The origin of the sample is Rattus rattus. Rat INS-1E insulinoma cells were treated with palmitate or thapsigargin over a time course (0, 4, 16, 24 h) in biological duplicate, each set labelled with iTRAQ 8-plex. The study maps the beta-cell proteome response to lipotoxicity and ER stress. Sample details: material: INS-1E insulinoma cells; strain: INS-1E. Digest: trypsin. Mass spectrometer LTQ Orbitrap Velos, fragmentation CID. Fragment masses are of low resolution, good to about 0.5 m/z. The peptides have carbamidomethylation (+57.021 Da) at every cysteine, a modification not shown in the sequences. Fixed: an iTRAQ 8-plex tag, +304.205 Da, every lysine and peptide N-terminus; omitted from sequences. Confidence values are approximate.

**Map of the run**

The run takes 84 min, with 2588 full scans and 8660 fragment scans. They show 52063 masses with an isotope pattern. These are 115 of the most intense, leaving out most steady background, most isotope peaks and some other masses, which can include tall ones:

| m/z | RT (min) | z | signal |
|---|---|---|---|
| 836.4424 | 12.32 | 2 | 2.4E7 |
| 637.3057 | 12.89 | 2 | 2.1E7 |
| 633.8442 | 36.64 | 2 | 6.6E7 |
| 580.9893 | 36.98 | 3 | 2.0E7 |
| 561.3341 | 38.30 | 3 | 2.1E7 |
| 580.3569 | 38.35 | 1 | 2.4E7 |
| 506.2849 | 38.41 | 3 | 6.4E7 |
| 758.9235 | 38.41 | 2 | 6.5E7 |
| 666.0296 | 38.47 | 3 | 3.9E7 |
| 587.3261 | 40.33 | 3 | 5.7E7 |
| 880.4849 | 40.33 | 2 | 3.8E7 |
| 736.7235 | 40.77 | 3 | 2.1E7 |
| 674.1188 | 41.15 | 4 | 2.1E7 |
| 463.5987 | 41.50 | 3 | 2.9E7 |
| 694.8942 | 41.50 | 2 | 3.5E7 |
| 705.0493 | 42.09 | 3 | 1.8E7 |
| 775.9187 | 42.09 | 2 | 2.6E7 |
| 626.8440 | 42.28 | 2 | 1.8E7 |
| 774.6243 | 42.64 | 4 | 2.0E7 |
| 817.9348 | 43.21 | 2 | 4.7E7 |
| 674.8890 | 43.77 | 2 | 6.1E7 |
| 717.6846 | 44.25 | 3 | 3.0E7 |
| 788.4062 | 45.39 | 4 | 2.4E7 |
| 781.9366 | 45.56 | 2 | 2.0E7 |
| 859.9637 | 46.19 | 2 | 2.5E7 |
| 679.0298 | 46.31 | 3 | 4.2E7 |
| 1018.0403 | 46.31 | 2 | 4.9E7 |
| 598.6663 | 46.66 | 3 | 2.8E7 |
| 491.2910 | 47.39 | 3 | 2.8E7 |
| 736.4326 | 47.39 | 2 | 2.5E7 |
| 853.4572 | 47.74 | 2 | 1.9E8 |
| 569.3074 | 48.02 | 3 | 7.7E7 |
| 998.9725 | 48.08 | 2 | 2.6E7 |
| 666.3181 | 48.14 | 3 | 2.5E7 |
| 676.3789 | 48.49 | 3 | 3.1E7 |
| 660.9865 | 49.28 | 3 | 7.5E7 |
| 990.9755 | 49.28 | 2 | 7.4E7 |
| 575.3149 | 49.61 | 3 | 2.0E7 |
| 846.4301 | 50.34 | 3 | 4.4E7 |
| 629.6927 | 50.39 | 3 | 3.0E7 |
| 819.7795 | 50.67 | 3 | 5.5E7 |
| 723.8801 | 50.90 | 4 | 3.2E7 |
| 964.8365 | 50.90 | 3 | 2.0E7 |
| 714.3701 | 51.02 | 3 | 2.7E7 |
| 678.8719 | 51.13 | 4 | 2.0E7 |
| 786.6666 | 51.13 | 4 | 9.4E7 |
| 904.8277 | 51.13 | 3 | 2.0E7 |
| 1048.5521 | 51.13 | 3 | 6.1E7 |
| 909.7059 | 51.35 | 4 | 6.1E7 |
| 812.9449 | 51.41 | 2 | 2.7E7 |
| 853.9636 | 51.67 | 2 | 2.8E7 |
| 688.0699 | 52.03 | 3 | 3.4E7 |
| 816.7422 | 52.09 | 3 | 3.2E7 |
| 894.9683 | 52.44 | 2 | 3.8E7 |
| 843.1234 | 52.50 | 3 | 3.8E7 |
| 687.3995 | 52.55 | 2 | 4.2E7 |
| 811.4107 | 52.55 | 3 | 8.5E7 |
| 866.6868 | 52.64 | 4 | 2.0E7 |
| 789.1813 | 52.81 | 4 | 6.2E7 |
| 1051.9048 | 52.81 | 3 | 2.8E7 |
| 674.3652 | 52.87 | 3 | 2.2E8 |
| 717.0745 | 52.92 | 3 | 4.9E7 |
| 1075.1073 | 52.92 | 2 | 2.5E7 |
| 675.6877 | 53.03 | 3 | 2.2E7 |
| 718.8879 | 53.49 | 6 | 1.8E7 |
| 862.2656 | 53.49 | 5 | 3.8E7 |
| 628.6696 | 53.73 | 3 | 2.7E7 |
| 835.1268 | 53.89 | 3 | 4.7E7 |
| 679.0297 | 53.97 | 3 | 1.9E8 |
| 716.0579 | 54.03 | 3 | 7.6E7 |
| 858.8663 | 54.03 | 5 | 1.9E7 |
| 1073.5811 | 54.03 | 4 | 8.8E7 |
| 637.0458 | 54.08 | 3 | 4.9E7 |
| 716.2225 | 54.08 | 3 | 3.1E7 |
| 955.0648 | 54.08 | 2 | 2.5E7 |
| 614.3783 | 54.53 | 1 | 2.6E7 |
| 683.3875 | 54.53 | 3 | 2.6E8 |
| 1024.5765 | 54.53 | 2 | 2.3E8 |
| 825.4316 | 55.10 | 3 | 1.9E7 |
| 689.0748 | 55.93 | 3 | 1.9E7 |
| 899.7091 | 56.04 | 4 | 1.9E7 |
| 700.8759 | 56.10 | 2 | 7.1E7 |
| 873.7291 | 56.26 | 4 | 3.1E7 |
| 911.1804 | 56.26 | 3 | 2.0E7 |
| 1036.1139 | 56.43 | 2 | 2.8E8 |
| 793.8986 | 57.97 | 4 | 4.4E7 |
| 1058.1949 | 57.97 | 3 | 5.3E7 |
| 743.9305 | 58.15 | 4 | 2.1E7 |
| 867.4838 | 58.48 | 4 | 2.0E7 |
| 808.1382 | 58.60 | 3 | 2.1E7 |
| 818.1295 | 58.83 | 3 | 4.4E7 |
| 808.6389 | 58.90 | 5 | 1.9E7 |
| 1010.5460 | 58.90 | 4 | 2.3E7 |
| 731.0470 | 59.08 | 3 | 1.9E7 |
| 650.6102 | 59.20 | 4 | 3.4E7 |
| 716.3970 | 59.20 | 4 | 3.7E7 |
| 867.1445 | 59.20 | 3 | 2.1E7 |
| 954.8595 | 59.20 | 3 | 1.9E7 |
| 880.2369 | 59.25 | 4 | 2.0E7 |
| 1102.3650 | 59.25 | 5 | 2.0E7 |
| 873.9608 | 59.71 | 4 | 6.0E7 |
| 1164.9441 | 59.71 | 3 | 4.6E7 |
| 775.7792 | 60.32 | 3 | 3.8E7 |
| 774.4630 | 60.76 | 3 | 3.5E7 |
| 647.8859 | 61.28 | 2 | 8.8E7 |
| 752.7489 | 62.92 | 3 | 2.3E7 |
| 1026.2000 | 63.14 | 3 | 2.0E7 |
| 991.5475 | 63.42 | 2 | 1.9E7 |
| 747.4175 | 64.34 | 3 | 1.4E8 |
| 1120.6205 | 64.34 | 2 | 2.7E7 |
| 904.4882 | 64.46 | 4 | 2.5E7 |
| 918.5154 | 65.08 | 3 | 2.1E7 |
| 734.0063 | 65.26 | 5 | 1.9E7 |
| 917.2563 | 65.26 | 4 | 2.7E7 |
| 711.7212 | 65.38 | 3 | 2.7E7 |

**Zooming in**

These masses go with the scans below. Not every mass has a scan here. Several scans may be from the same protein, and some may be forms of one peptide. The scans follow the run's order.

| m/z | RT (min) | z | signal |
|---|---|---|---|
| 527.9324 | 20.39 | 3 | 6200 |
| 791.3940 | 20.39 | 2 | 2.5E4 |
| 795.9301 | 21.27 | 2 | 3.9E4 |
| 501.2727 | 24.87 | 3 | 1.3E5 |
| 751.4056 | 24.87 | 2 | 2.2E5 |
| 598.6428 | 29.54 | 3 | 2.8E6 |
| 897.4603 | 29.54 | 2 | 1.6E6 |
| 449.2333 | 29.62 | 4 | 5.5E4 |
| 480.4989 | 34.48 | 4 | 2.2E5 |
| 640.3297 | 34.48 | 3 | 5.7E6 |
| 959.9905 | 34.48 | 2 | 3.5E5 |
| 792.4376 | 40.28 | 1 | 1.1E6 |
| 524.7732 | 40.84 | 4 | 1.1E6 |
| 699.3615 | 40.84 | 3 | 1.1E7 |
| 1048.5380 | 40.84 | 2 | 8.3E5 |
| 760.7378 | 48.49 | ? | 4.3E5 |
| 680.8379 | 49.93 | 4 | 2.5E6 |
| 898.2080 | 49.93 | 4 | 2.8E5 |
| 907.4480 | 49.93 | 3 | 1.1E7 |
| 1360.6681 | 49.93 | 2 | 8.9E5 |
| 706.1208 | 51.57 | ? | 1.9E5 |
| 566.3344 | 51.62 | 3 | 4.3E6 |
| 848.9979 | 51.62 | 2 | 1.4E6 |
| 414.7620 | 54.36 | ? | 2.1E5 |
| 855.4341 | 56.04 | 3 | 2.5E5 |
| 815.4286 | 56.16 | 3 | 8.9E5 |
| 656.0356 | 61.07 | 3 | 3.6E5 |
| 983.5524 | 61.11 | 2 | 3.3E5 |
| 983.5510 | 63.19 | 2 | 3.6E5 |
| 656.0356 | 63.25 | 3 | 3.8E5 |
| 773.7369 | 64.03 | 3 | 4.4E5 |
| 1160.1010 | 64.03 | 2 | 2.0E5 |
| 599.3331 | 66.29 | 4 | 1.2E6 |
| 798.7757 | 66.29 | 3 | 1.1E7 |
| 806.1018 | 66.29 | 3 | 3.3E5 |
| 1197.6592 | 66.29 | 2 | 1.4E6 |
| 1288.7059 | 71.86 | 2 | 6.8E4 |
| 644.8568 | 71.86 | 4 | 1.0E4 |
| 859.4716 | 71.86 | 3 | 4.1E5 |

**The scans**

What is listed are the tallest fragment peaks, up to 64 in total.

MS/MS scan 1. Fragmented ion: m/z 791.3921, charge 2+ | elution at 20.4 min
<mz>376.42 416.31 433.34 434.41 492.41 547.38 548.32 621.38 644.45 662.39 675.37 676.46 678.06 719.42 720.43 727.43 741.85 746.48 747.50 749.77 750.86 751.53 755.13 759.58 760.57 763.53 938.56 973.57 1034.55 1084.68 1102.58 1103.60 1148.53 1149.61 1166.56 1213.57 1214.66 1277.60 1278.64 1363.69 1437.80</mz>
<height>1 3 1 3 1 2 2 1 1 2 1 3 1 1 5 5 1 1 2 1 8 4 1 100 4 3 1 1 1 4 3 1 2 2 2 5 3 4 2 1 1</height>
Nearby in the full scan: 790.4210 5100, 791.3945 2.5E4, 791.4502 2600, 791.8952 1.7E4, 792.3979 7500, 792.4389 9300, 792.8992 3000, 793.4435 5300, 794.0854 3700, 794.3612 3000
First choice: ENNEM[+15.9949]VELQR
Confidence: very likely
From: BICD cargo adaptor 1 (Bicd1, A0A8I5ZKI9, Rattus norvegicus)
Fragment annotation: {"416.31": "y3", "434.41": "b1", "662.39": "b3", "763.53": "a4", "1166.56": "b7"}

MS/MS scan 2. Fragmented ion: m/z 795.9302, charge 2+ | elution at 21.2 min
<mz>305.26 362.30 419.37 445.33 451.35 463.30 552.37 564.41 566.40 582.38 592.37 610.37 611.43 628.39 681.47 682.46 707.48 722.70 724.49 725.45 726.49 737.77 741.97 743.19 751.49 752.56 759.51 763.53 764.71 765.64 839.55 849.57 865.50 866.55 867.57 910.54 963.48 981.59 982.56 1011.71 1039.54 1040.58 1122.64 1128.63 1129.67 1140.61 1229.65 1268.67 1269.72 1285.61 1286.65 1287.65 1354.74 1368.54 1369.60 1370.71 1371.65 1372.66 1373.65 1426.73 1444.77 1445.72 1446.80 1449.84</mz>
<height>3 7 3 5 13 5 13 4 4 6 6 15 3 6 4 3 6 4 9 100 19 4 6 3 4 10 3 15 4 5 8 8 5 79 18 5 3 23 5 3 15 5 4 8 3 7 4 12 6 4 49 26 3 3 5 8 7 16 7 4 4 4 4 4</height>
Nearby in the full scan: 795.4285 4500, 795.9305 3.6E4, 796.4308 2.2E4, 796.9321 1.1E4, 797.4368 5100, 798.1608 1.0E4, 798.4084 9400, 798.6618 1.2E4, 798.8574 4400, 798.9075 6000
First choice: GTFDNAETK
Confidence: near certain
From: Cytoplasmic dynein 1 heavy chain 1 (Dync1h1, P38650, Rattus norvegicus)
Fragment annotation: {"362.30": "b1", "445.33": "b2-H2O", "451.35": "y1", "463.30": "b2", "552.37": "y2", "582.38": "a3", "592.37": "b3-H2O", "610.37": "b3", "611.43": "b3 iso1", "681.47": "y3", "707.48": "b4-H2O", "725.45": "b4", "726.49": "b4 iso1", "752.56": "y4", "839.55": "b5", "849.57": "y5-NH3", "866.55": "y5", "867.57": "y5 iso1", "910.54": "b6", "963.48": "y6-H2O", "981.59": "y6", "982.56": "y6 iso1", "1039.54": "b7", "1040.58": "b7 iso1", "1122.64": "b8-H2O", "1128.63": "y7", "1129.67": "y7 iso1", "1140.61": "b8", "1229.65": "y8"}

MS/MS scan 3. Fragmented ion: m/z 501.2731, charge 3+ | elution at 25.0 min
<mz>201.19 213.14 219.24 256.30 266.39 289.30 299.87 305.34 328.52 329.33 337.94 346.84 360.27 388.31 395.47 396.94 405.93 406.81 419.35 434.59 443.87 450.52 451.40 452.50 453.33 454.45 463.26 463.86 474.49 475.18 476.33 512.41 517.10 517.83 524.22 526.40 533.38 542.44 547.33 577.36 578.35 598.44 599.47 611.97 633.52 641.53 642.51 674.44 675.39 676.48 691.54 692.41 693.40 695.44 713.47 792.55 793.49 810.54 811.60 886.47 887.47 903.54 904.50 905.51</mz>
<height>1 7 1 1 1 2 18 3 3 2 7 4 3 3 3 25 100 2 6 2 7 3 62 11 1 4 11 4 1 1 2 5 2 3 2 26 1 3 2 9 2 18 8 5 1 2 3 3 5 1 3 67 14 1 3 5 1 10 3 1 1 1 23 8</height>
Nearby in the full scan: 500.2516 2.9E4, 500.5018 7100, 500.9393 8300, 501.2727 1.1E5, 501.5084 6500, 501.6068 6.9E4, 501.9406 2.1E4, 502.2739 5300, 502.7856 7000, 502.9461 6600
First choice: NGTDPDFK
Confidence: near certain
From: Protein diaphanous homolog 1 (Diaph1, F1M775, Rattus norvegicus)
Fragment annotation: {"299.87": "y2(2+)", "346.84": "b4(2+)", "396.94": "y4-H2O(2+)", "405.93": "y4(2+)", "419.35": "b1", "443.87": "b6-H2O(2+)", "451.40": "y1", "452.50": "y1 iso1", "463.26": "y5(2+)", "476.33": "b2", "526.40": "b7(2+)", "542.44": "y7(2+)", "577.36": "b3", "578.35": "b3 iso1", "598.44": "y2", "599.47": "y2 iso1", "674.44": "b4-H2O", "675.39": "b4-NH3", "676.48": "b4-NH3 iso1", "692.41": "b4", "693.40": "b4 iso1", "713.47": "y3", "792.55": "y4-H2O", "793.49": "y4-H2O iso1", "810.54": "y4", "811.60": "y4 iso1", "904.50": "b6", "905.51": "b6 iso1"}

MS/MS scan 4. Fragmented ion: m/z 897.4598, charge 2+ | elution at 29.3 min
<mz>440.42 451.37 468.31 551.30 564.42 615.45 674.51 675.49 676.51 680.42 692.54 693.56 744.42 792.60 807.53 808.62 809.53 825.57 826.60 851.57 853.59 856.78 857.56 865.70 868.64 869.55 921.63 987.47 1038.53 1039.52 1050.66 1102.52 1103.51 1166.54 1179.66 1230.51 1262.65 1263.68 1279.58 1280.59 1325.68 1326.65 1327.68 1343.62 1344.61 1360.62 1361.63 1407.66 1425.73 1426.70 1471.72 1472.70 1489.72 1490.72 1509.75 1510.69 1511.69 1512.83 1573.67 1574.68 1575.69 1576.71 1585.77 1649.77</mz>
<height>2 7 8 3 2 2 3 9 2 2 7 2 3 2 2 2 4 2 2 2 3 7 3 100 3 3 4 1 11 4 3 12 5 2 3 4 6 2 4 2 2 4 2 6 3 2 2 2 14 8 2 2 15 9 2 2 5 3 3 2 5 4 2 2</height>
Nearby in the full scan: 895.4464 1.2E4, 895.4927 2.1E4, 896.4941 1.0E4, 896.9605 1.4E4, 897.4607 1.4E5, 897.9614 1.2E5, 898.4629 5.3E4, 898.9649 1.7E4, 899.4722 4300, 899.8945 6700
First choice: YM[+15.9949]EENDQLK
Confidence: near certain
From: B-cell receptor-associated protein (Bcap31, A0A0G2JXK2, Rattus norvegicus)
Fragment annotation: {"440.42": "a1", "451.37": "y1", "468.31": "b1", "564.42": "y2", "674.51": "y3-H2O", "675.49": "y3-NH3", "676.51": "y3-NH3 iso1", "692.54": "y3", "693.56": "y3 iso1", "744.42": "b3", "807.53": "y4", "921.63": "y5", "987.47": "b5", "1050.66": "y6", "1102.52": "b6", "1103.51": "b6 iso1", "1179.66": "y7", "1230.51": "b7", "1325.68": "b8-H2O", "1343.62": "b8", "1344.61": "b8 iso1"}

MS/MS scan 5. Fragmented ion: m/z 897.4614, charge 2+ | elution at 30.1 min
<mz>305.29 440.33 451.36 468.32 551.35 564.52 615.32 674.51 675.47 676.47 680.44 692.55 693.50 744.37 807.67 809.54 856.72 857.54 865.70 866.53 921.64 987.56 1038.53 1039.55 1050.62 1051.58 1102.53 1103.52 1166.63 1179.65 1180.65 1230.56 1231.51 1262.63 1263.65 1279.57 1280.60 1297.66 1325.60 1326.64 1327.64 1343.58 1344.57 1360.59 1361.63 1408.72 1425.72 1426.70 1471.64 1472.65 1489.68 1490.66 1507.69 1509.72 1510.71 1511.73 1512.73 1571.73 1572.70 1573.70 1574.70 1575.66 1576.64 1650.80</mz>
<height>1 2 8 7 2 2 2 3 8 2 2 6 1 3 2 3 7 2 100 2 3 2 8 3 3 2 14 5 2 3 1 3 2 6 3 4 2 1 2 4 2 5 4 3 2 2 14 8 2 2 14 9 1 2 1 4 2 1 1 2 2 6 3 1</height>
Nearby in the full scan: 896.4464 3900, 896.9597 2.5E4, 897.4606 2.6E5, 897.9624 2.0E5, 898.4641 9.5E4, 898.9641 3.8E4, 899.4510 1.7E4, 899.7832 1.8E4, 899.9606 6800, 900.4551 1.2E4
The same precursor as scan 4. Recurring here: that scan's b6, b7, b8, y1, y3, y5, y6 and y7.
First choice: YM[+15.9949]EENDQLK
Confidence: near certain
From: B-cell receptor-associated protein (Bcap31, A0A0G2JXK2, Rattus norvegicus)
Fragment annotation: {"440.33": "a1", "451.36": "y1", "468.32": "b1", "615.32": "b2", "674.51": "y3-H2O", "675.47": "y3-NH3", "676.47": "y3-NH3 iso1", "692.55": "y3", "693.50": "y3 iso1", "744.37": "b3", "921.64": "y5", "987.56": "b5", "1050.62": "y6", "1051.58": "y6 iso1", "1102.53": "b6", "1103.52": "b6 iso1", "1179.65": "y7", "1180.65": "y7 iso1", "1230.56": "b7", "1231.51": "b7 iso1", "1325.60": "b8-H2O", "1343.58": "b8", "1344.57": "b8 iso1"}

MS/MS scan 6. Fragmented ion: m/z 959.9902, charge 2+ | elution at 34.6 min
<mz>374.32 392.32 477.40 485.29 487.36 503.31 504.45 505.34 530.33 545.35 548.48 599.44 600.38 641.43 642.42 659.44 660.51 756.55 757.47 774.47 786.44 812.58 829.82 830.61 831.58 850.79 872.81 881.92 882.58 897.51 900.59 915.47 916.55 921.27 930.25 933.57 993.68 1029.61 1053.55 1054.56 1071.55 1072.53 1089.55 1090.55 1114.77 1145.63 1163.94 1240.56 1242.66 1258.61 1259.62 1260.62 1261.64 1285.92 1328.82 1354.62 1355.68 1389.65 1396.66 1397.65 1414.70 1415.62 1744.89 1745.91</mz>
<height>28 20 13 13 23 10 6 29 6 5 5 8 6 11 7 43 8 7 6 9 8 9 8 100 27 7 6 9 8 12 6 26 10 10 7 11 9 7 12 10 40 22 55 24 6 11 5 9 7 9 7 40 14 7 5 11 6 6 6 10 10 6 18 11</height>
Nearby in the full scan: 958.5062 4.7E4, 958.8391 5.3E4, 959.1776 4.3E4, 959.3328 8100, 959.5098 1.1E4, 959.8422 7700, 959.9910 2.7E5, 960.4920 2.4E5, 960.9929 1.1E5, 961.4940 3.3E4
First choice: SIPLDEGEDEAQRR
Confidence: near certain
From: a variant or close relative of Cytoplasmic dynein 1 heavy chain 1 (Dync1h1, P38650, Rattus norvegicus)
Fragment annotation: {"392.32": "b1", "477.40": "a2", "487.36": "b2-H2O", "505.34": "b2", "530.33": "y4", "545.35": "y9(2+)", "641.43": "y5-H2O", "659.44": "y5", "660.51": "y5 iso1", "756.55": "y6-H2O", "774.47": "y6", "812.58": "b5-H2O", "830.61": "b5", "831.58": "b5 iso1", "1071.55": "y9-H2O", "1089.55": "y9", "1090.55": "y9 iso1", "1145.63": "b8", "1242.66": "b9-H2O", "1260.62": "b9", "1261.64": "b9 iso1", "1389.65": "b10", "1396.66": "y12-H2O", "1397.65": "y12-NH3", "1414.70": "y12", "1415.62": "y12 iso1", "1744.89": "b13", "1745.91": "b13 iso1"}

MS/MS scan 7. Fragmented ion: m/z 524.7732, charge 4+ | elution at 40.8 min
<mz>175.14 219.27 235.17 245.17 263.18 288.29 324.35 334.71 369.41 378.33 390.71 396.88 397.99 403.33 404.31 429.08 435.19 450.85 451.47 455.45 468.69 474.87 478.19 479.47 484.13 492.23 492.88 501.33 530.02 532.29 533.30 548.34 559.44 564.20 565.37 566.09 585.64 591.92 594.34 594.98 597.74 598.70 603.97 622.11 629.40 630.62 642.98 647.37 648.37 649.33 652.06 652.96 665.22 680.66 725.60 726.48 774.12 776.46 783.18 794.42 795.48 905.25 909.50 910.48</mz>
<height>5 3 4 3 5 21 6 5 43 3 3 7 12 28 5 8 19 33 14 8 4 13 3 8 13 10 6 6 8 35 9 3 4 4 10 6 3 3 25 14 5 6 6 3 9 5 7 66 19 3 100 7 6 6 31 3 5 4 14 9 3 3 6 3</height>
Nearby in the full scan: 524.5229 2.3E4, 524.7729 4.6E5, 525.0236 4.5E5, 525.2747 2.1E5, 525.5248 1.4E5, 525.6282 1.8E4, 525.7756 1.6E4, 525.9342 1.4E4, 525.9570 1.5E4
First choice: KYTGEDFDEDLR
Confidence: near certain
From: Cytoplasmic dynein 1 heavy chain 1 (Dync1h1, P38650, Rattus norvegicus)
Fragment annotation: {"175.14": "y1", "288.29": "y2", "369.41": "b1(2+)", "397.99": "y6(2+)", "403.33": "y3", "404.31": "y3 iso1", "450.85": "b2(2+)", "455.45": "y7(2+)", "501.33": "b3(2+)", "530.02": "b4(2+)", "532.29": "y4", "533.30": "y4 iso1", "548.34": "y9(2+)", "594.34": "b5(2+)", "629.40": "y5-H2O", "647.37": "y5", "648.37": "y5 iso1", "652.06": "b6(2+)", "725.60": "b7(2+)", "776.46": "y6-H2O", "783.18": "b8(2+)", "794.42": "y6", "795.48": "y6 iso1", "909.50": "y7", "910.48": "y7 iso1"}

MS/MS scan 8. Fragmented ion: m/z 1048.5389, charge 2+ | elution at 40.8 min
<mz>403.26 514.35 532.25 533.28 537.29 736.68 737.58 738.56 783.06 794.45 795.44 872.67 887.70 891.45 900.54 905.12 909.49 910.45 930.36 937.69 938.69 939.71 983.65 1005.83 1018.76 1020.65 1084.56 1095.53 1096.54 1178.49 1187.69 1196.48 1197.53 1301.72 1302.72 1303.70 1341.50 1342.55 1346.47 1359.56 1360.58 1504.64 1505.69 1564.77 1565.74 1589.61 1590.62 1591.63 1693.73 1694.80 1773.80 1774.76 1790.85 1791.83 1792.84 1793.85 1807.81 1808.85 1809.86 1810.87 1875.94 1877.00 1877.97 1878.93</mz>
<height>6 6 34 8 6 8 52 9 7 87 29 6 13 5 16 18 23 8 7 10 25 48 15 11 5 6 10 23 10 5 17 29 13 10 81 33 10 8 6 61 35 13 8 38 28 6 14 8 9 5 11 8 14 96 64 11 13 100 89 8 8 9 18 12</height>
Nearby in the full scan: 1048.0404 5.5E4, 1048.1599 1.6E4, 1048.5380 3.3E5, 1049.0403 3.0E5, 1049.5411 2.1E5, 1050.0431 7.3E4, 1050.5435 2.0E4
The same neutral mass as scan 7, at another charge and at about the same time. Shared peaks include that scan's b8(2+), y3, y4, y6 and y7.
First choice: KYTGEDFDEDLR
Confidence: near certain
From: Cytoplasmic dynein 1 heavy chain 1 (Dync1h1, P38650, Rattus norvegicus)
Fragment annotation: {"403.26": "y3", "514.35": "y4-H2O", "532.25": "y4", "533.28": "y4 iso1", "737.58": "b1", "738.56": "b1 iso1", "783.06": "b8(2+)", "794.45": "y6", "795.44": "y6 iso1", "872.67": "a2", "891.45": "y7-H2O", "900.54": "b2", "905.12": "b10(2+)", "909.49": "y7", "910.45": "y7 iso1", "983.65": "b3-H2O", "1095.53": "y9", "1096.54": "y9 iso1", "1178.49": "y10-H2O", "1187.69": "b5", "1196.48": "y10", "1197.53": "y10 iso1", "1302.72": "b6", "1303.70": "b6 iso1", "1341.50": "y11-H2O", "1359.56": "y11", "1360.58": "y11 iso1", "1564.77": "b8", "1565.74": "b8 iso1", "1693.73": "b9", "1694.80": "b9 iso1", "1790.85": "b10-H2O", "1791.83": "b10-NH3", "1792.84": "b10-NH3 iso1", "1808.85": "b10", "1809.86": "b10 iso1"}

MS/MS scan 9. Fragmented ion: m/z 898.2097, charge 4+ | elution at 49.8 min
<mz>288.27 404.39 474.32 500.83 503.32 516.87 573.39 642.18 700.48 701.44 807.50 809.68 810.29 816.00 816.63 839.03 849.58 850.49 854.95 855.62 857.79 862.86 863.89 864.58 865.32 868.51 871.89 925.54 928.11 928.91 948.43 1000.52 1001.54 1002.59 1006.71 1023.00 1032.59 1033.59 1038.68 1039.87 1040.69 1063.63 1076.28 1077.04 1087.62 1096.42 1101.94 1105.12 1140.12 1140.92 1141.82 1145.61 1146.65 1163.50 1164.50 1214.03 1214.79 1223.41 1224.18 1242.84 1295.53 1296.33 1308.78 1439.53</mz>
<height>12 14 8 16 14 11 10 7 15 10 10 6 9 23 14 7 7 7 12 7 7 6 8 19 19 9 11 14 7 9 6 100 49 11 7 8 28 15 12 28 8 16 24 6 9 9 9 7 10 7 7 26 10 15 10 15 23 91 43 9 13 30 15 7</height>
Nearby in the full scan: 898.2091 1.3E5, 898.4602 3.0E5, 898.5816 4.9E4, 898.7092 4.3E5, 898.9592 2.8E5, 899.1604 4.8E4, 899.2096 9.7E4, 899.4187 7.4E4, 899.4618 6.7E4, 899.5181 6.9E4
First choice: unknown

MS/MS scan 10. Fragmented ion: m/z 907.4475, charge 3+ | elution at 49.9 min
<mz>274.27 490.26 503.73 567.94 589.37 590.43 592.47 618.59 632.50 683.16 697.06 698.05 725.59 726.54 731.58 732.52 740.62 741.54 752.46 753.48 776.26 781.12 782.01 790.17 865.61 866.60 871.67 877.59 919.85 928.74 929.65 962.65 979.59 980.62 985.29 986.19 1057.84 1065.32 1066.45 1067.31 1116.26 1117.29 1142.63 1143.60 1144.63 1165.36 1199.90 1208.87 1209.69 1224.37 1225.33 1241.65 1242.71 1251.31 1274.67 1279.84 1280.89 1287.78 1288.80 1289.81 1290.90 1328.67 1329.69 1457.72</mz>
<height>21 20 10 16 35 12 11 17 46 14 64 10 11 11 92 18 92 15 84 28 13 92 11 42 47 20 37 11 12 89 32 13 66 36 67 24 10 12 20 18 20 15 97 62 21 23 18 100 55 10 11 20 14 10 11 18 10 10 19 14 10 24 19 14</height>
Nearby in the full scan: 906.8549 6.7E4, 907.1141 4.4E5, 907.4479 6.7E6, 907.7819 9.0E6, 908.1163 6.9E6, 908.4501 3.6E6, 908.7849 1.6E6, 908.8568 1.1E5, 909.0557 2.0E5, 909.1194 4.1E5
First choice: SAEREEQEESVYNLYVSEVR
Confidence: near certain
From: Dystonin (Dst, A0A8I5ZQD4, Rattus norvegicus)
Fragment annotation: {"274.27": "y2", "490.26": "y4", "503.73": "b6(2+)", "567.94": "b7(2+)", "589.37": "y5", "590.43": "y5 iso1", "592.47": "b3", "632.50": "b8(2+)", "697.06": "b9(2+)", "731.58": "b10-H2O(2+)", "740.62": "b10(2+)", "752.46": "y6", "753.48": "y6 iso1", "781.12": "b11-H2O(2+)", "790.17": "b11(2+)", "865.61": "y7", "866.60": "y7 iso1", "871.67": "b12(2+)", "877.59": "b5", "928.74": "b13(2+)", "962.65": "y8-NH3", "979.59": "y8", "980.62": "y8 iso1", "985.29": "b14(2+)", "1065.32": "y17(2+)", "1066.45": "b15(2+)", "1116.26": "b16(2+)", "1142.63": "y9", "1143.60": "y9 iso1", "1165.36": "y19(2+)", "1224.37": "b18(2+)", "1241.65": "y10", "1242.71": "y10 iso1", "1328.67": "y11", "1329.69": "y11 iso1", "1457.72": "y12"}

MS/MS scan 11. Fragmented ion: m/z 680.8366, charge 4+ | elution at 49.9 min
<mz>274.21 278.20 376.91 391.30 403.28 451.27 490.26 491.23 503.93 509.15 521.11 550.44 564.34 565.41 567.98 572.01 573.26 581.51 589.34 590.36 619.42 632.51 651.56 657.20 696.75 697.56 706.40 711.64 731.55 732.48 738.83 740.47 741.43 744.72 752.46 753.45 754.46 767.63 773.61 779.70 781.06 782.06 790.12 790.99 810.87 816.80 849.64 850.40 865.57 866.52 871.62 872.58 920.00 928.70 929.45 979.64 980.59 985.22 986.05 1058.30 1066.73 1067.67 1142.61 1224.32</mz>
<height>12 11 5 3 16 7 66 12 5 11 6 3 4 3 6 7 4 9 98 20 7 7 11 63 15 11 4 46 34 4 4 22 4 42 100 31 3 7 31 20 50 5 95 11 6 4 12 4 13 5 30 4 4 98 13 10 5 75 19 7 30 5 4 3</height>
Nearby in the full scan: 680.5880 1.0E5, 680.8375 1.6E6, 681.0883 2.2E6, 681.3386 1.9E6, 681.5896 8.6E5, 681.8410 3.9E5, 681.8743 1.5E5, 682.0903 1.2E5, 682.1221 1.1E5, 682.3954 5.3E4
Same neutral mass as scan 10, at another charge and at about the same time. Shared peaks include that scan's b18(2+), y2, y4, y5, y6, y7, y8 and y9.
First choice: SAEREEQEESVYNLYVSEVR
Confidence: near certain
From: Dystonin (Dst, A0A8I5ZQD4, Rattus norvegicus)
Fragment annotation: {"274.21": "y2", "376.91": "y6(2+)", "403.28": "y3", "490.26": "y4", "491.23": "y4 iso1", "503.93": "b6(2+)", "564.34": "a3", "567.98": "b7(2+)", "572.01": "y9(2+)", "589.34": "y5", "590.36": "y5 iso1", "632.51": "b8(2+)", "696.75": "b9(2+)", "731.55": "b10-H2O(2+)", "740.47": "b10(2+)", "752.46": "y6", "753.45": "y6 iso1", "781.06": "b11-H2O(2+)", "790.12": "b11(2+)", "865.57": "y7", "866.52": "y7 iso1", "871.62": "b12(2+)", "928.70": "b13(2+)", "979.64": "y8", "980.59": "y8 iso1", "985.22": "b14(2+)", "1066.73": "b15(2+)", "1142.61": "y9", "1224.32": "b18(2+)"}

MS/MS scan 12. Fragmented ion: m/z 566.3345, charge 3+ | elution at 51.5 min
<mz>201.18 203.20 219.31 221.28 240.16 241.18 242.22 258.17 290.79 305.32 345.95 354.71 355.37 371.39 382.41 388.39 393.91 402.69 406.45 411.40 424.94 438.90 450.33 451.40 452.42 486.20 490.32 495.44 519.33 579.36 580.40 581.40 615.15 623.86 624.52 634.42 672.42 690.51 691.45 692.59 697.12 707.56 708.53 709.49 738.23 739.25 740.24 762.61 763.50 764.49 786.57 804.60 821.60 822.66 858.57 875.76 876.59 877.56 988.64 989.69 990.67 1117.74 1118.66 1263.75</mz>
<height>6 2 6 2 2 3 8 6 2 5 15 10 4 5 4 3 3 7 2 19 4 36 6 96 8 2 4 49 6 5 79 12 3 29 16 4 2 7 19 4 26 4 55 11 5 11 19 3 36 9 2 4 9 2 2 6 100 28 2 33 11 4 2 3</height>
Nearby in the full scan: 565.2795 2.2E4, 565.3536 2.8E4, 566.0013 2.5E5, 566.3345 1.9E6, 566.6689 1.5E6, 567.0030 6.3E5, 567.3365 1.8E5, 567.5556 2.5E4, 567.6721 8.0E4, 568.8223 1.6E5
First choice: TLDEILQEK
Confidence: near certain
From: Cyclin-dependent kinase 11B (Cdk11b, D4A3G2, Rattus norvegicus)
Fragment annotation: {"290.79": "y2(2+)", "354.71": "y3(2+)", "382.41": "b4(2+)", "406.45": "b1", "411.40": "y4(2+)", "438.90": "b5(2+)", "451.40": "y1", "452.42": "y1 iso1", "495.44": "b6(2+)", "519.33": "b2", "580.40": "y2", "581.40": "y2 iso1", "623.86": "b8(2+)", "634.42": "b3", "690.51": "y3-H2O", "691.45": "y3-NH3", "692.59": "y3-NH3 iso1", "708.53": "y3", "709.49": "y3 iso1", "763.50": "b4", "764.49": "b4 iso1", "804.60": "y4-NH3", "821.60": "y4", "822.66": "y4 iso1", "858.57": "b5-H2O", "876.59": "b5", "877.56": "b5 iso1", "989.69": "b6", "990.67": "b6 iso1", "1117.74": "b7", "1118.66": "b7 iso1"}

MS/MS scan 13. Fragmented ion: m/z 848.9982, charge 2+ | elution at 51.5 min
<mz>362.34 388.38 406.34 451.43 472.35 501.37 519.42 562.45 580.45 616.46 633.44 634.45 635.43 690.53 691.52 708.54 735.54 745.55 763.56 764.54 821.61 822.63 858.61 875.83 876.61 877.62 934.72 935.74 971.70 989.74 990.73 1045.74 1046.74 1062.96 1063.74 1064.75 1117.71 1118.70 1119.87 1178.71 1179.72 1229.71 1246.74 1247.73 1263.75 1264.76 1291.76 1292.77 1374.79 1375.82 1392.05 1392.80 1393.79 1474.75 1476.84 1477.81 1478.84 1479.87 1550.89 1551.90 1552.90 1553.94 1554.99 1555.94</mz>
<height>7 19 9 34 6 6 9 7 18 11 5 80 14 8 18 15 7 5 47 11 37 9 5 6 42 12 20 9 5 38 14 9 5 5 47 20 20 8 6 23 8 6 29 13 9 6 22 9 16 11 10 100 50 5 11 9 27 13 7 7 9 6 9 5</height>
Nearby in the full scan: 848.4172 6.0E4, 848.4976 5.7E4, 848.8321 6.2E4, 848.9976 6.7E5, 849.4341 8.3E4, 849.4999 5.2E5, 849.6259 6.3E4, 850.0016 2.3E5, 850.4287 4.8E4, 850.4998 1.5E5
The same neutral mass as scan 12, in a different charge state and at about the same time. Shared peaks include that scan's b4, b5, b6, b7, y1, y2, y3 and y4.
First choice: TLDEILQEK
Confidence: near certain
From: Cyclin-dependent kinase 11B (Cdk11b, D4A3G2, Rattus norvegicus)
Fragment annotation: {"406.34": "b1", "451.43": "y1", "501.37": "b2-H2O", "519.42": "b2", "562.45": "y2-H2O", "580.45": "y2", "616.46": "b3-H2O", "634.45": "b3", "635.43": "b3 iso1", "690.53": "y3-H2O", "691.52": "y3-NH3", "708.54": "y3", "735.54": "a4", "745.55": "b4-H2O", "763.56": "b4", "764.54": "b4 iso1", "821.61": "y4", "822.63": "y4 iso1", "858.61": "b5-H2O", "876.61": "b5", "877.62": "b5 iso1", "934.72": "y5", "935.74": "y5 iso1", "971.70": "b6-H2O", "989.74": "b6", "990.73": "b6 iso1", "1045.74": "y6-H2O", "1063.74": "y6", "1064.75": "y6 iso1", "1117.71": "b7", "1118.70": "b7 iso1", "1178.71": "y7", "1179.72": "y7 iso1", "1229.71": "b8-NH3", "1246.74": "b8", "1247.73": "b8 iso1", "1291.76": "y8", "1292.77": "y8 iso1"}

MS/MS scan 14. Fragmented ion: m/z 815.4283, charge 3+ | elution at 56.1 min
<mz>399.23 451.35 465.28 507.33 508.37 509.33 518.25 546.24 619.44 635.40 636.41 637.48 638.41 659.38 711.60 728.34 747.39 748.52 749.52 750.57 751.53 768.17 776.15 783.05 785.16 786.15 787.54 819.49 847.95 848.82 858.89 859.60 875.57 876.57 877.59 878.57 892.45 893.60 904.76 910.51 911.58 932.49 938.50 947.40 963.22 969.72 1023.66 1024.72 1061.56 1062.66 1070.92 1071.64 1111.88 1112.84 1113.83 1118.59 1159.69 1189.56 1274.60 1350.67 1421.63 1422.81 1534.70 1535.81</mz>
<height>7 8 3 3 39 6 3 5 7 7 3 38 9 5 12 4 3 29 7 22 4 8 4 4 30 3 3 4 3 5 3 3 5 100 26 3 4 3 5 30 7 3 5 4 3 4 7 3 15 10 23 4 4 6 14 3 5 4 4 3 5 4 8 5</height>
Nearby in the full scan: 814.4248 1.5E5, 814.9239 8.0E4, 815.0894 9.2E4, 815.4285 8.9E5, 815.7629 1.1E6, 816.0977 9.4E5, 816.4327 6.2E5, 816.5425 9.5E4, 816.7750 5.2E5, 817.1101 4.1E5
First choice: CGIIQPGEDFLCLEGK
Confidence: near certain
From: Plasma membrane calcium-transporting ATPase 3 (Atp2b3, Q64568, Rattus norvegicus)
Fragment annotation: {"451.35": "y1", "465.28": "b1", "508.37": "y2", "509.33": "y2 iso1", "619.44": "y3-H2O", "635.40": "b3", "636.41": "b3 iso1", "637.48": "y3", "638.41": "y3 iso1", "711.60": "b10(2+)", "748.52": "b4", "749.52": "b4 iso1", "750.57": "y4", "751.53": "y4 iso1", "768.17": "b11(2+)", "785.16": "y11(2+)", "847.95": "b12(2+)", "859.60": "b5-NH3", "876.57": "b5", "877.59": "b5 iso1", "910.51": "y5", "911.58": "y5 iso1", "1023.66": "y6", "1024.72": "y6 iso1", "1159.69": "b8", "1274.60": "b9"}

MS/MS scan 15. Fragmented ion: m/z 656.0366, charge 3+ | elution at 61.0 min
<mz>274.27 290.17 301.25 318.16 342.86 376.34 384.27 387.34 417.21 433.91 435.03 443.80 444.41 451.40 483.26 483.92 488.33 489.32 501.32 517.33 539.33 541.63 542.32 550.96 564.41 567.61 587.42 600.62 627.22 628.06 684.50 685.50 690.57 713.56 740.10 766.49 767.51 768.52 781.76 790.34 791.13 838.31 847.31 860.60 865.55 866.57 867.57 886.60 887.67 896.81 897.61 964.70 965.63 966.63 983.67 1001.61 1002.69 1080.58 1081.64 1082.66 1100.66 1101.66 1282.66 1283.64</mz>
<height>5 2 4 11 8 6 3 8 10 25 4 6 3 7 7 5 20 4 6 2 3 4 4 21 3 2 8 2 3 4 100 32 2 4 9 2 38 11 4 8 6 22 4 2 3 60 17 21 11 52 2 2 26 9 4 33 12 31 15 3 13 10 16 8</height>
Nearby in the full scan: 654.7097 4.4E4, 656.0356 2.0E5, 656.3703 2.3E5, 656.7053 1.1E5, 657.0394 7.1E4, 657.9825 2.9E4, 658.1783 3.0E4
First choice: AYDLVVDW[+15.9949]PVTLVR
Confidence: very likely
From: NADH dehydrogenase [ubiquinone] 1 beta subcomplex subunit 10 (Ndufb10, A6HCX0, Rattus norvegicus)
Fragment annotation: {"274.27": "y2", "342.86": "y6(2+)", "376.34": "b1", "387.34": "y3", "433.91": "b5(2+)", "443.80": "y7(2+)", "488.33": "y4", "489.32": "y4 iso1", "501.32": "y8(2+)", "539.33": "b2", "550.96": "y9(2+)", "587.42": "y5", "600.62": "y10(2+)", "684.50": "y6", "685.50": "y6 iso1", "690.57": "b9(2+)", "740.10": "b10(2+)", "767.51": "b4", "768.52": "b4 iso1", "838.31": "b12-H2O(2+)", "866.57": "b5", "867.57": "b5 iso1", "886.60": "y7", "887.67": "y7 iso1", "896.81": "b13(2+)", "965.63": "b6", "966.63": "b6 iso1", "1001.61": "y8", "1002.69": "y8 iso1", "1080.58": "b7", "1081.64": "b7 iso1", "1100.66": "y9", "1101.66": "y9 iso1", "1282.66": "b8", "1283.64": "b8 iso1"}

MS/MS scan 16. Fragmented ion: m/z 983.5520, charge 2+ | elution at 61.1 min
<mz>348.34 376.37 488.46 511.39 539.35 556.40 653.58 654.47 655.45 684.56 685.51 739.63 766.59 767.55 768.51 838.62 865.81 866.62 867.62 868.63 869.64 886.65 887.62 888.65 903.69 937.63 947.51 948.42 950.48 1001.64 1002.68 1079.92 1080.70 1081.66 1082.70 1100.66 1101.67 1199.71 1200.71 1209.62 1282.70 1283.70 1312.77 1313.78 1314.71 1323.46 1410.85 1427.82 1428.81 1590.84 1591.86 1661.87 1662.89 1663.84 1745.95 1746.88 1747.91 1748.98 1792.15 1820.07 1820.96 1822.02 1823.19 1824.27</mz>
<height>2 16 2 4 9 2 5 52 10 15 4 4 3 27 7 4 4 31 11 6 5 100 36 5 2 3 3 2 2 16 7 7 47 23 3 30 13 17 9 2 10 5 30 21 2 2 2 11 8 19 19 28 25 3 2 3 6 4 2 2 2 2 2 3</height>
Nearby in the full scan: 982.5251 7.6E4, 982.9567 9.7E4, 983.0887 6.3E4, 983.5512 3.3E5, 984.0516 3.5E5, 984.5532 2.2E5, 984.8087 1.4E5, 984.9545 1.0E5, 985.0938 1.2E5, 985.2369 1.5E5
Same neutral mass as scan 15, in a different charge state and at about the same time. Recurring here: that scan's b5, b7, b8, y4, y6, y7, y8 and y9.
First choice: AYDLVVDW[+15.9949]PVTLVR
Confidence: very likely
From: NADH dehydrogenase [ubiquinone] 1 beta subcomplex subunit 10 (Ndufb10, A6HCX0, Rattus norvegicus)
Fragment annotation: {"348.34": "a1", "376.37": "b1", "488.46": "y4", "511.39": "a2", "539.35": "b2", "654.47": "b3", "655.45": "b3 iso1", "684.56": "y6", "685.51": "y6 iso1", "739.63": "a4", "767.55": "b4", "768.51": "b4 iso1", "838.62": "a5", "866.62": "b5", "867.62": "b5 iso1", "886.65": "y7", "887.62": "y7 iso1", "937.63": "a6", "947.51": "b6-H2O", "948.42": "b6-H2O iso1", "1001.64": "y8", "1002.68": "y8 iso1", "1080.70": "b7", "1081.66": "b7 iso1", "1100.66": "y9", "1101.67": "y9 iso1", "1199.71": "y10", "1200.71": "y10 iso1", "1282.70": "b8", "1283.70": "b8 iso1", "1312.77": "y11", "1313.78": "y11 iso1", "1410.85": "y12-NH3", "1427.82": "y12", "1428.81": "y12 iso1", "1590.84": "y13", "1591.86": "y13 iso1", "1792.15": "b13"}

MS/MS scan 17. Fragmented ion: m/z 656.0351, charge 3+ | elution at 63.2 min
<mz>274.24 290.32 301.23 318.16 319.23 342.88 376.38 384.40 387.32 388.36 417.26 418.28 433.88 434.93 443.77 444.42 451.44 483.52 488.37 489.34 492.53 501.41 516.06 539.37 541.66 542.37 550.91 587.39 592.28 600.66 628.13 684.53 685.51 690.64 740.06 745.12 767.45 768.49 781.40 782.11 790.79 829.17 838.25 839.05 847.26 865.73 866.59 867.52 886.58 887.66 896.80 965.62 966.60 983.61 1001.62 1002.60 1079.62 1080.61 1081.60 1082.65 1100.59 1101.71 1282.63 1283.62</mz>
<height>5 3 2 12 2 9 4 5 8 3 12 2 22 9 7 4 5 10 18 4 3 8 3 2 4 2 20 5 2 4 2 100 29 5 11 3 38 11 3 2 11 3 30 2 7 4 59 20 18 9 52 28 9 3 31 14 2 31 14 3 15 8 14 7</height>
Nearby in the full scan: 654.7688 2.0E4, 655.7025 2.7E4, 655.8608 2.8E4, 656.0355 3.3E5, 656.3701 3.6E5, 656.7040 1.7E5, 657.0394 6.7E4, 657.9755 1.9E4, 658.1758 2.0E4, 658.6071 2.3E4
Same precursor as scan 15, but 2 min later. Shared peaks include scan 15's y6(2+), y7, y7(2+), y8, y8(2+), y9, y9(2+) and y10(2+).
First choice: AYDLVVDW[+15.9949]PVTLVR
Confidence: very likely
From: NADH dehydrogenase [ubiquinone] 1 beta subcomplex subunit 10 (Ndufb10, A6HCX0, Rattus norvegicus)
Fragment annotation: {"274.24": "y2", "342.88": "y6(2+)", "376.38": "b1", "387.32": "y3", "388.36": "y3 iso1", "433.88": "b5(2+)", "443.77": "y7(2+)", "483.52": "b6(2+)", "488.37": "y4", "489.34": "y4 iso1", "501.41": "y8(2+)", "539.37": "b2", "550.91": "y9(2+)", "587.39": "y5", "600.66": "y10(2+)", "684.53": "y6", "685.51": "y6 iso1", "690.64": "b9(2+)", "740.06": "b10(2+)", "767.45": "b4", "768.49": "b4 iso1", "790.79": "b11(2+)", "838.25": "b12-H2O(2+)", "866.59": "b5", "867.52": "b5 iso1", "886.58": "y7", "887.66": "y7 iso1", "896.80": "b13(2+)", "965.62": "b6", "966.60": "b6 iso1", "983.61": "y8-H2O", "1001.62": "y8", "1002.60": "y8 iso1", "1080.61": "b7", "1081.60": "b7 iso1", "1100.59": "y9", "1101.71": "y9 iso1", "1282.63": "b8", "1283.62": "b8 iso1"}

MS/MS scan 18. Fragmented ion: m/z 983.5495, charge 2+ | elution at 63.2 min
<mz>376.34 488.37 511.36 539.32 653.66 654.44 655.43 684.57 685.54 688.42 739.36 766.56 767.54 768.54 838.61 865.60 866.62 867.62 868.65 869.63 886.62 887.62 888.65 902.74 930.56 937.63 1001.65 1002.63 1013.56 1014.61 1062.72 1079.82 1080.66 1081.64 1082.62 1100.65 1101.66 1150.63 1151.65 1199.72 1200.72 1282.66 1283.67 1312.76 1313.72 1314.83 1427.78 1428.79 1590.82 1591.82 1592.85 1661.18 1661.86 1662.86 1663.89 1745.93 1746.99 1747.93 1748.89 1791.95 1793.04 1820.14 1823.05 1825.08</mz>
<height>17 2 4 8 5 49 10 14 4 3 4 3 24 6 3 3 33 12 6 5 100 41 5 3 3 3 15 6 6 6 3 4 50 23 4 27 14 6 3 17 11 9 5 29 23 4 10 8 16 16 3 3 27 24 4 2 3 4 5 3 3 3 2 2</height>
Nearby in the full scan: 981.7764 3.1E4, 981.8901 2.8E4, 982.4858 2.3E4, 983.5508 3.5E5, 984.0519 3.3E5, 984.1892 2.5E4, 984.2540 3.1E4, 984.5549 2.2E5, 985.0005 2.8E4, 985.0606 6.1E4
The same neutral mass as scan 17, in a different charge state and at about the same time. Recurring here: that scan's b5, b7, b8, y4, y6, y7, y8 and y9.
First choice: AYDLVVDW[+15.9949]PVTLVR
Confidence: likely
From: NADH dehydrogenase [ubiquinone] 1 beta subcomplex subunit 10 (Ndufb10, A6HCX0, Rattus norvegicus), if the peptide is right
Fragment annotation: {"376.34": "b1", "488.37": "y4", "511.36": "a2", "539.32": "b2", "654.44": "b3", "655.43": "b3 iso1", "684.57": "y6", "685.54": "y6 iso1", "767.54": "b4", "768.54": "b4 iso1", "838.61": "a5", "866.62": "b5", "867.62": "b5 iso1", "886.62": "y7", "887.62": "y7 iso1", "937.63": "a6", "1001.65": "y8", "1002.63": "y8 iso1", "1062.72": "b7-H2O", "1080.66": "b7", "1081.64": "b7 iso1", "1100.65": "y9", "1101.66": "y9 iso1", "1199.72": "y10", "1200.72": "y10 iso1", "1282.66": "b8", "1283.67": "b8 iso1", "1312.76": "y11", "1313.72": "y11 iso1", "1427.78": "y12", "1428.79": "y12 iso1", "1590.82": "y13", "1591.82": "y13 iso1", "1791.95": "b13", "1793.04": "b13 iso1"}

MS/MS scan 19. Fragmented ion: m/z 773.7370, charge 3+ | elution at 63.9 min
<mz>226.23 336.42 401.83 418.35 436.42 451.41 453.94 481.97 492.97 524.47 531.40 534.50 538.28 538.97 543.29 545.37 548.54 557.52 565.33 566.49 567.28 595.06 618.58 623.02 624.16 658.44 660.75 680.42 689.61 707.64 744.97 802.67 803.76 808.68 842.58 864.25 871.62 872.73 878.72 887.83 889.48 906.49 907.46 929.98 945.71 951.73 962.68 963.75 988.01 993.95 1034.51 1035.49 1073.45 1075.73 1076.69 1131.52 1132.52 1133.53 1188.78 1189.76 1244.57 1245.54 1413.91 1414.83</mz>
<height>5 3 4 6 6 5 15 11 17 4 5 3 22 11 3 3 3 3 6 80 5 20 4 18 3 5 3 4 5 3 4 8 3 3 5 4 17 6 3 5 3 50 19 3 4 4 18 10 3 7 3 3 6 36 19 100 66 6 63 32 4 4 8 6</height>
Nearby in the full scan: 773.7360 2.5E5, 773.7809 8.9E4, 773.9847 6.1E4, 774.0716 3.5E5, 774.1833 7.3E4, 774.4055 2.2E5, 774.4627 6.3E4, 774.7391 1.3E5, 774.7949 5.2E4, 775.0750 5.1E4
First choice: LLSALCILPQPEDM[+15.9949]NER
Confidence: near certain
From: Protein diaphanous homolog 1 (Diaph1, F1M775, Rattus norvegicus)
Fragment annotation: {"453.94": "y7(2+)", "481.97": "b6(2+)", "531.40": "b2", "565.33": "y4", "566.49": "y9(2+)", "595.06": "b8(2+)", "618.58": "b3", "623.02": "y10(2+)", "680.42": "y5", "689.61": "b4", "707.64": "b10(2+)", "802.67": "b5", "803.76": "b5 iso1", "889.48": "y7-NH3", "906.49": "y7", "907.46": "y7 iso1", "962.68": "b6", "963.75": "b6 iso1", "1034.51": "y8", "1075.73": "b7", "1076.69": "b7 iso1", "1131.52": "y9", "1132.52": "y9 iso1", "1188.78": "b8", "1189.76": "b8 iso1", "1244.57": "y10", "1245.54": "y10 iso1", "1413.91": "b10", "1414.83": "b10 iso1"}

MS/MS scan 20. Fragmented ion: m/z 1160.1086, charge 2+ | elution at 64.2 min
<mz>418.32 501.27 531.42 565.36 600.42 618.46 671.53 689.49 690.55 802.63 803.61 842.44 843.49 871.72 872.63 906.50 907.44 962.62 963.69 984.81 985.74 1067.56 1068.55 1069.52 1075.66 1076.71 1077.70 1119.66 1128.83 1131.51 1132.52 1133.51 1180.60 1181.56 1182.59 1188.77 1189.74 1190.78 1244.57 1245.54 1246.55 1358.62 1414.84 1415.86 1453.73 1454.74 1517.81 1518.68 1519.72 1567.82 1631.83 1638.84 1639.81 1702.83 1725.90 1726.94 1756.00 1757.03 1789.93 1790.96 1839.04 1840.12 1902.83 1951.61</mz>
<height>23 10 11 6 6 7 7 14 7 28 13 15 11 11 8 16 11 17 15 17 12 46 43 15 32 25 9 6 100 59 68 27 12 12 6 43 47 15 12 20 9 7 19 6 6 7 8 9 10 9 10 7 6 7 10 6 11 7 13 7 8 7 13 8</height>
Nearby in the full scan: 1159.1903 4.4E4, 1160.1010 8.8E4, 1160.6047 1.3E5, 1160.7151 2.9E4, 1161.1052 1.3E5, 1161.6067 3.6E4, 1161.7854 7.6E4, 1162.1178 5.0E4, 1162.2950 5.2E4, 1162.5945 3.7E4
Same neutral mass as scan 19, at another charge and at about the same time. Shared peaks include that scan's b5, b6, b7, b8, y4, y7, y9 and y10.
First choice: LLSALCILPQPEDM[+15.9949]NER
Confidence: very likely
From: Protein diaphanous homolog 1 (Diaph1, F1M775, Rattus norvegicus)
Fragment annotation: {"418.32": "b1 or y3", "531.42": "b2", "565.36": "y4", "600.42": "b3-H2O", "618.46": "b3", "671.53": "b4-H2O", "689.49": "b4", "690.55": "b4 iso1", "802.63": "b5", "803.61": "b5 iso1", "842.44": "y14-H2O(2+)", "906.50": "y7", "907.44": "y7 iso1", "962.62": "b6", "1075.66": "b7", "1076.71": "b7 iso1", "1131.51": "y9", "1188.77": "b8", "1244.57": "y10", "1517.81": "y12"}

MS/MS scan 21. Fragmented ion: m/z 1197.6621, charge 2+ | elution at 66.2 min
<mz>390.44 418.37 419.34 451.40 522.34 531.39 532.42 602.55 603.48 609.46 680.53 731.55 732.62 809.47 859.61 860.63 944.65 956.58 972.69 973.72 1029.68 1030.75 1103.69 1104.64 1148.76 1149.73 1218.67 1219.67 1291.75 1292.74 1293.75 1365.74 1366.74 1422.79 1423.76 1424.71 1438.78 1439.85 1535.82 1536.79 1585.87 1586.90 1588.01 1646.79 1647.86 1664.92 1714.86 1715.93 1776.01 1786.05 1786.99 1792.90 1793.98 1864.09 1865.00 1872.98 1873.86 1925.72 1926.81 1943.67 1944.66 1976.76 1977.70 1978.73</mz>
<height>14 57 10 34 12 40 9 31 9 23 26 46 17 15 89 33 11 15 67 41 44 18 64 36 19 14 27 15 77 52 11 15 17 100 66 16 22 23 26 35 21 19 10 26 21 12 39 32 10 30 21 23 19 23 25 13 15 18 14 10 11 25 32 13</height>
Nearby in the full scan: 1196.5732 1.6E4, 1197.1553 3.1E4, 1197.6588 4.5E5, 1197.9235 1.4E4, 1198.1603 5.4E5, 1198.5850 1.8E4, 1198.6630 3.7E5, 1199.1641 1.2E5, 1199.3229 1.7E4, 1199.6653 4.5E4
First choice: LLAEQLGFDFFEASAK
Confidence: near certain
From: Ras-related protein Rab-3B (Rab3b, Q63941, Rattus norvegicus)
Fragment annotation: {"390.44": "a1", "418.37": "b1", "419.34": "b1 iso1", "451.40": "y1", "522.34": "y2", "531.39": "b2", "532.42": "b2 iso1", "602.55": "b3", "603.48": "b3 iso1", "609.46": "y3", "680.53": "y4", "731.55": "b4", "732.62": "b4 iso1", "809.47": "y5", "859.61": "b5", "860.63": "b5 iso1", "944.65": "a6", "956.58": "y6", "972.69": "b6", "973.72": "b6 iso1", "1029.68": "b7", "1030.75": "b7 iso1", "1103.69": "y7", "1104.64": "y7 iso1", "1148.76": "a8", "1218.67": "y8", "1219.67": "y8 iso1", "1291.75": "b9", "1292.74": "b9 iso1", "1365.74": "y9", "1422.79": "y10", "1423.76": "y10 iso1", "1438.78": "b10", "1439.85": "b10 iso1", "1535.82": "y11", "1585.87": "b11", "1586.90": "b11 iso1", "1714.86": "b12", "1715.93": "b12 iso1", "1776.01": "y13-NH3", "1786.05": "b13", "1786.99": "b13 iso1", "1792.90": "y13", "1793.98": "y13 iso1", "1864.09": "y14", "1865.00": "y14 iso1", "1872.98": "b14", "1873.86": "b14 iso1"}

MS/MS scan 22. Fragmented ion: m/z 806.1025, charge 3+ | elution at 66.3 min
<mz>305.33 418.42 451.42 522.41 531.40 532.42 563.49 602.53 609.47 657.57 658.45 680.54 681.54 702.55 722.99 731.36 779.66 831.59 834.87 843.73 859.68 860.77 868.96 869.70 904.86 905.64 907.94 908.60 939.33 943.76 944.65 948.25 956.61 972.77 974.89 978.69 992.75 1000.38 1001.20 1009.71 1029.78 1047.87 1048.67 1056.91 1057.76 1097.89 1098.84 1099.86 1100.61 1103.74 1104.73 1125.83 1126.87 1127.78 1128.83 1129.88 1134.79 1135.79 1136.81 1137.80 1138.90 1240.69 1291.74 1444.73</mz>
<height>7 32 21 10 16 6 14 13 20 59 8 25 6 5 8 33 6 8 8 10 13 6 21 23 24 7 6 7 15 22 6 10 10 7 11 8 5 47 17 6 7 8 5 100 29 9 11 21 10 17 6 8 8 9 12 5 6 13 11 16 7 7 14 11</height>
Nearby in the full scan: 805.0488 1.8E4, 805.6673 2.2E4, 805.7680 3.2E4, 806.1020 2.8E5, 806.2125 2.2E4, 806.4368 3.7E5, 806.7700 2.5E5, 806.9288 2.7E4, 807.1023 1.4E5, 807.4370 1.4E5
First choice: not identified

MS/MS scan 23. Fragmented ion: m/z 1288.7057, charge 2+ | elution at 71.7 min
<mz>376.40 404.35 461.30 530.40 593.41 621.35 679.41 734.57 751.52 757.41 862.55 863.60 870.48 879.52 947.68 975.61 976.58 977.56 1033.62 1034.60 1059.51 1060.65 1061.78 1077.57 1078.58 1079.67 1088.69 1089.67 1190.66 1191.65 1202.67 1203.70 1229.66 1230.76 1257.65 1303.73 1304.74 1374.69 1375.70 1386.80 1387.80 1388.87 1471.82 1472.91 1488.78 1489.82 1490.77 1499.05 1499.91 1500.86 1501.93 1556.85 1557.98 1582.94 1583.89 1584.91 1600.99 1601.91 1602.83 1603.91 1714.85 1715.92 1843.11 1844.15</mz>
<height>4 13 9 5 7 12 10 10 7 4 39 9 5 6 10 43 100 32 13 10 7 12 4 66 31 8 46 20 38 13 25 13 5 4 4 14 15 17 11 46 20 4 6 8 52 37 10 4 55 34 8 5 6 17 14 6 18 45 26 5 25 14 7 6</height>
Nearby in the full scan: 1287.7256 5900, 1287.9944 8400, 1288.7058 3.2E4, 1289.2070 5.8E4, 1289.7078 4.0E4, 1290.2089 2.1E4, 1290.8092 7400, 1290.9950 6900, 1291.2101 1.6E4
First choice: VGCLQLINALITPAEELDFR
Confidence: near certain
From: Protein diaphanous homolog 1 (Diaph1, F1M775, Rattus norvegicus)
Fragment annotation: {"376.40": "a1", "404.35": "b1", "461.30": "b2", "593.41": "a3", "621.35": "b3", "679.41": "y5", "734.57": "b4", "862.55": "b5", "863.60": "b5 iso1", "879.52": "y7", "947.68": "a6", "975.61": "b6", "976.58": "y8", "977.56": "y8 iso1", "1059.51": "y9-H2O", "1060.65": "a7", "1077.57": "y9", "1078.58": "y9 iso1", "1088.69": "b7", "1089.67": "b7 iso1", "1190.66": "y10", "1191.65": "y10 iso1", "1202.67": "b8", "1203.70": "b8 iso1", "1303.73": "y11", "1374.69": "y12", "1375.70": "y12 iso1", "1386.80": "b10", "1387.80": "b10 iso1", "1471.82": "y13-NH3", "1488.78": "y13", "1489.82": "y13 iso1", "1499.91": "b11", "1500.86": "b11 iso1", "1582.94": "b12-H2O", "1583.89": "b12-H2O iso1", "1600.99": "b12", "1601.91": "y14", "1602.83": "y14 iso1", "1714.85": "y15", "1715.92": "y15 iso1", "1843.11": "y16", "1844.15": "y16 iso1"}

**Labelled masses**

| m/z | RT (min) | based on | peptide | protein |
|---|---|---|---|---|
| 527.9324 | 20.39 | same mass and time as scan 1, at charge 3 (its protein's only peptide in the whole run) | ENNEM[+15.9949]VELQR | Bicd1 (rests on one peptide) |
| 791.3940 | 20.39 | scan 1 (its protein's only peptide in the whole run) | ENNEM[+15.9949]VELQR | Bicd1 (rests on one peptide) |
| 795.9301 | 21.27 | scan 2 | GTFDNAETK | Dync1h1 |
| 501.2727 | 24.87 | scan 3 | NGTDPDFK | Diaph1 |
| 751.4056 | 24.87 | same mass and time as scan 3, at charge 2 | NGTDPDFK | Diaph1 |
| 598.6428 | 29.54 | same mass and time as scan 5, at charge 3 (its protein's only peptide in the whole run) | YM[+15.9949]EENDQLK | Bcap31 (rests on one peptide) |
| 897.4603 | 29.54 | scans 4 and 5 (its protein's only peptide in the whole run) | YM[+15.9949]EENDQLK | Bcap31 (rests on one peptide) |
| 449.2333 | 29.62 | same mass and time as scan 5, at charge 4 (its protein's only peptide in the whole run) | YM[+15.9949]EENDQLK | Bcap31 (rests on one peptide) |
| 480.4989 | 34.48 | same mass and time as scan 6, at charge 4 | SIPLDEGEDEAQRR | a variant or close relative of Dync1h1 |
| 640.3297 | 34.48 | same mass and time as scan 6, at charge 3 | SIPLDEGEDEAQRR | a variant or close relative of Dync1h1 |
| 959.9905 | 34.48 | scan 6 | SIPLDEGEDEAQRR | a variant or close relative of Dync1h1 |
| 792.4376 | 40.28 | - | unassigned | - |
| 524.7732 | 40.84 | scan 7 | KYTGEDFDEDLR | Dync1h1 |
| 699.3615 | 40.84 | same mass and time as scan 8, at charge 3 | KYTGEDFDEDLR | Dync1h1 |
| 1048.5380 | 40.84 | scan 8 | KYTGEDFDEDLR | Dync1h1 |
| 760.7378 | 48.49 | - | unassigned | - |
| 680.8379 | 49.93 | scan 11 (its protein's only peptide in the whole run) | SAEREEQEESVYNLYVSEVR | Dst (rests on one peptide) |
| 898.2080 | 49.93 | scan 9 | unassigned | - |
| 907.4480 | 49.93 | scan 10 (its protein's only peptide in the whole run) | SAEREEQEESVYNLYVSEVR | Dst (rests on one peptide) |
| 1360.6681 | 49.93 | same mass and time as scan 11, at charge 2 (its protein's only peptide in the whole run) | SAEREEQEESVYNLYVSEVR | Dst (rests on one peptide) |
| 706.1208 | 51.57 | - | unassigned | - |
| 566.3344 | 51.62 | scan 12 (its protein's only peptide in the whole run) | TLDEILQEK | Cdk11b (rests on one peptide) |
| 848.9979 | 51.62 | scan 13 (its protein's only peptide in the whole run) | TLDEILQEK | Cdk11b (rests on one peptide) |
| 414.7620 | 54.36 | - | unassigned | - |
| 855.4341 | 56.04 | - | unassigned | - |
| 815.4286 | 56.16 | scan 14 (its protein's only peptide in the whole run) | CGIIQPGEDFLCLEGK | Atp2b3 (rests on one peptide) |
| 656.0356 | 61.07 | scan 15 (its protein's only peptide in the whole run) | AYDLVVDW[+15.9949]PVTLVR | Ndufb10 (rests on one peptide) |
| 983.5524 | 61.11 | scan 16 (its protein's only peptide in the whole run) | AYDLVVDW[+15.9949]PVTLVR | Ndufb10 (rests on one peptide) |
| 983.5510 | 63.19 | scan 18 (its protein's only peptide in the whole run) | AYDLVVDW[+15.9949]PVTLVR (uncertain) | Ndufb10, if the peptide is right (rests on one peptide) |
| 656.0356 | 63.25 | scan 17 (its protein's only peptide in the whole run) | AYDLVVDW[+15.9949]PVTLVR | Ndufb10 (rests on one peptide) |
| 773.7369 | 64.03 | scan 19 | LLSALCILPQPEDM[+15.9949]NER | Diaph1 |
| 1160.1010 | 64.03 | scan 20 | LLSALCILPQPEDM[+15.9949]NER | Diaph1 |
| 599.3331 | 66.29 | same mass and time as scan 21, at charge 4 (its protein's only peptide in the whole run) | LLAEQLGFDFFEASAK | Rab3b (rests on one peptide) |
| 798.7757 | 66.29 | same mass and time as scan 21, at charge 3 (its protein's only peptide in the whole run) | LLAEQLGFDFFEASAK | Rab3b (rests on one peptide) |
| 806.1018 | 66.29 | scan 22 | unassigned | - |
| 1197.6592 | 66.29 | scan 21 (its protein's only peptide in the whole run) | LLAEQLGFDFFEASAK | Rab3b (rests on one peptide) |
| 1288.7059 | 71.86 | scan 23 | VGCLQLINALITPAEELDFR | Diaph1 |
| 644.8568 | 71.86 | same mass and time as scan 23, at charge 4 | VGCLQLINALITPAEELDFR | Diaph1 |
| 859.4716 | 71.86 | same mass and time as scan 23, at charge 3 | VGCLQLINALITPAEELDFR | Diaph1 |

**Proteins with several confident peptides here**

- Scans 2, 6, 7 and 8: 3 peptides of Cytoplasmic dynein 1 heavy chain 1 (Dync1h1, P38650, Rattus norvegicus) or of its close relatives.
- Scans 3, 19, 20 and 23: 3 peptides of Protein diaphanous homolog 1 (Diaph1, F1M775, Rattus norvegicus). These scans cover residues 262-278, 312-331 and 446-453 of its 1265 residues.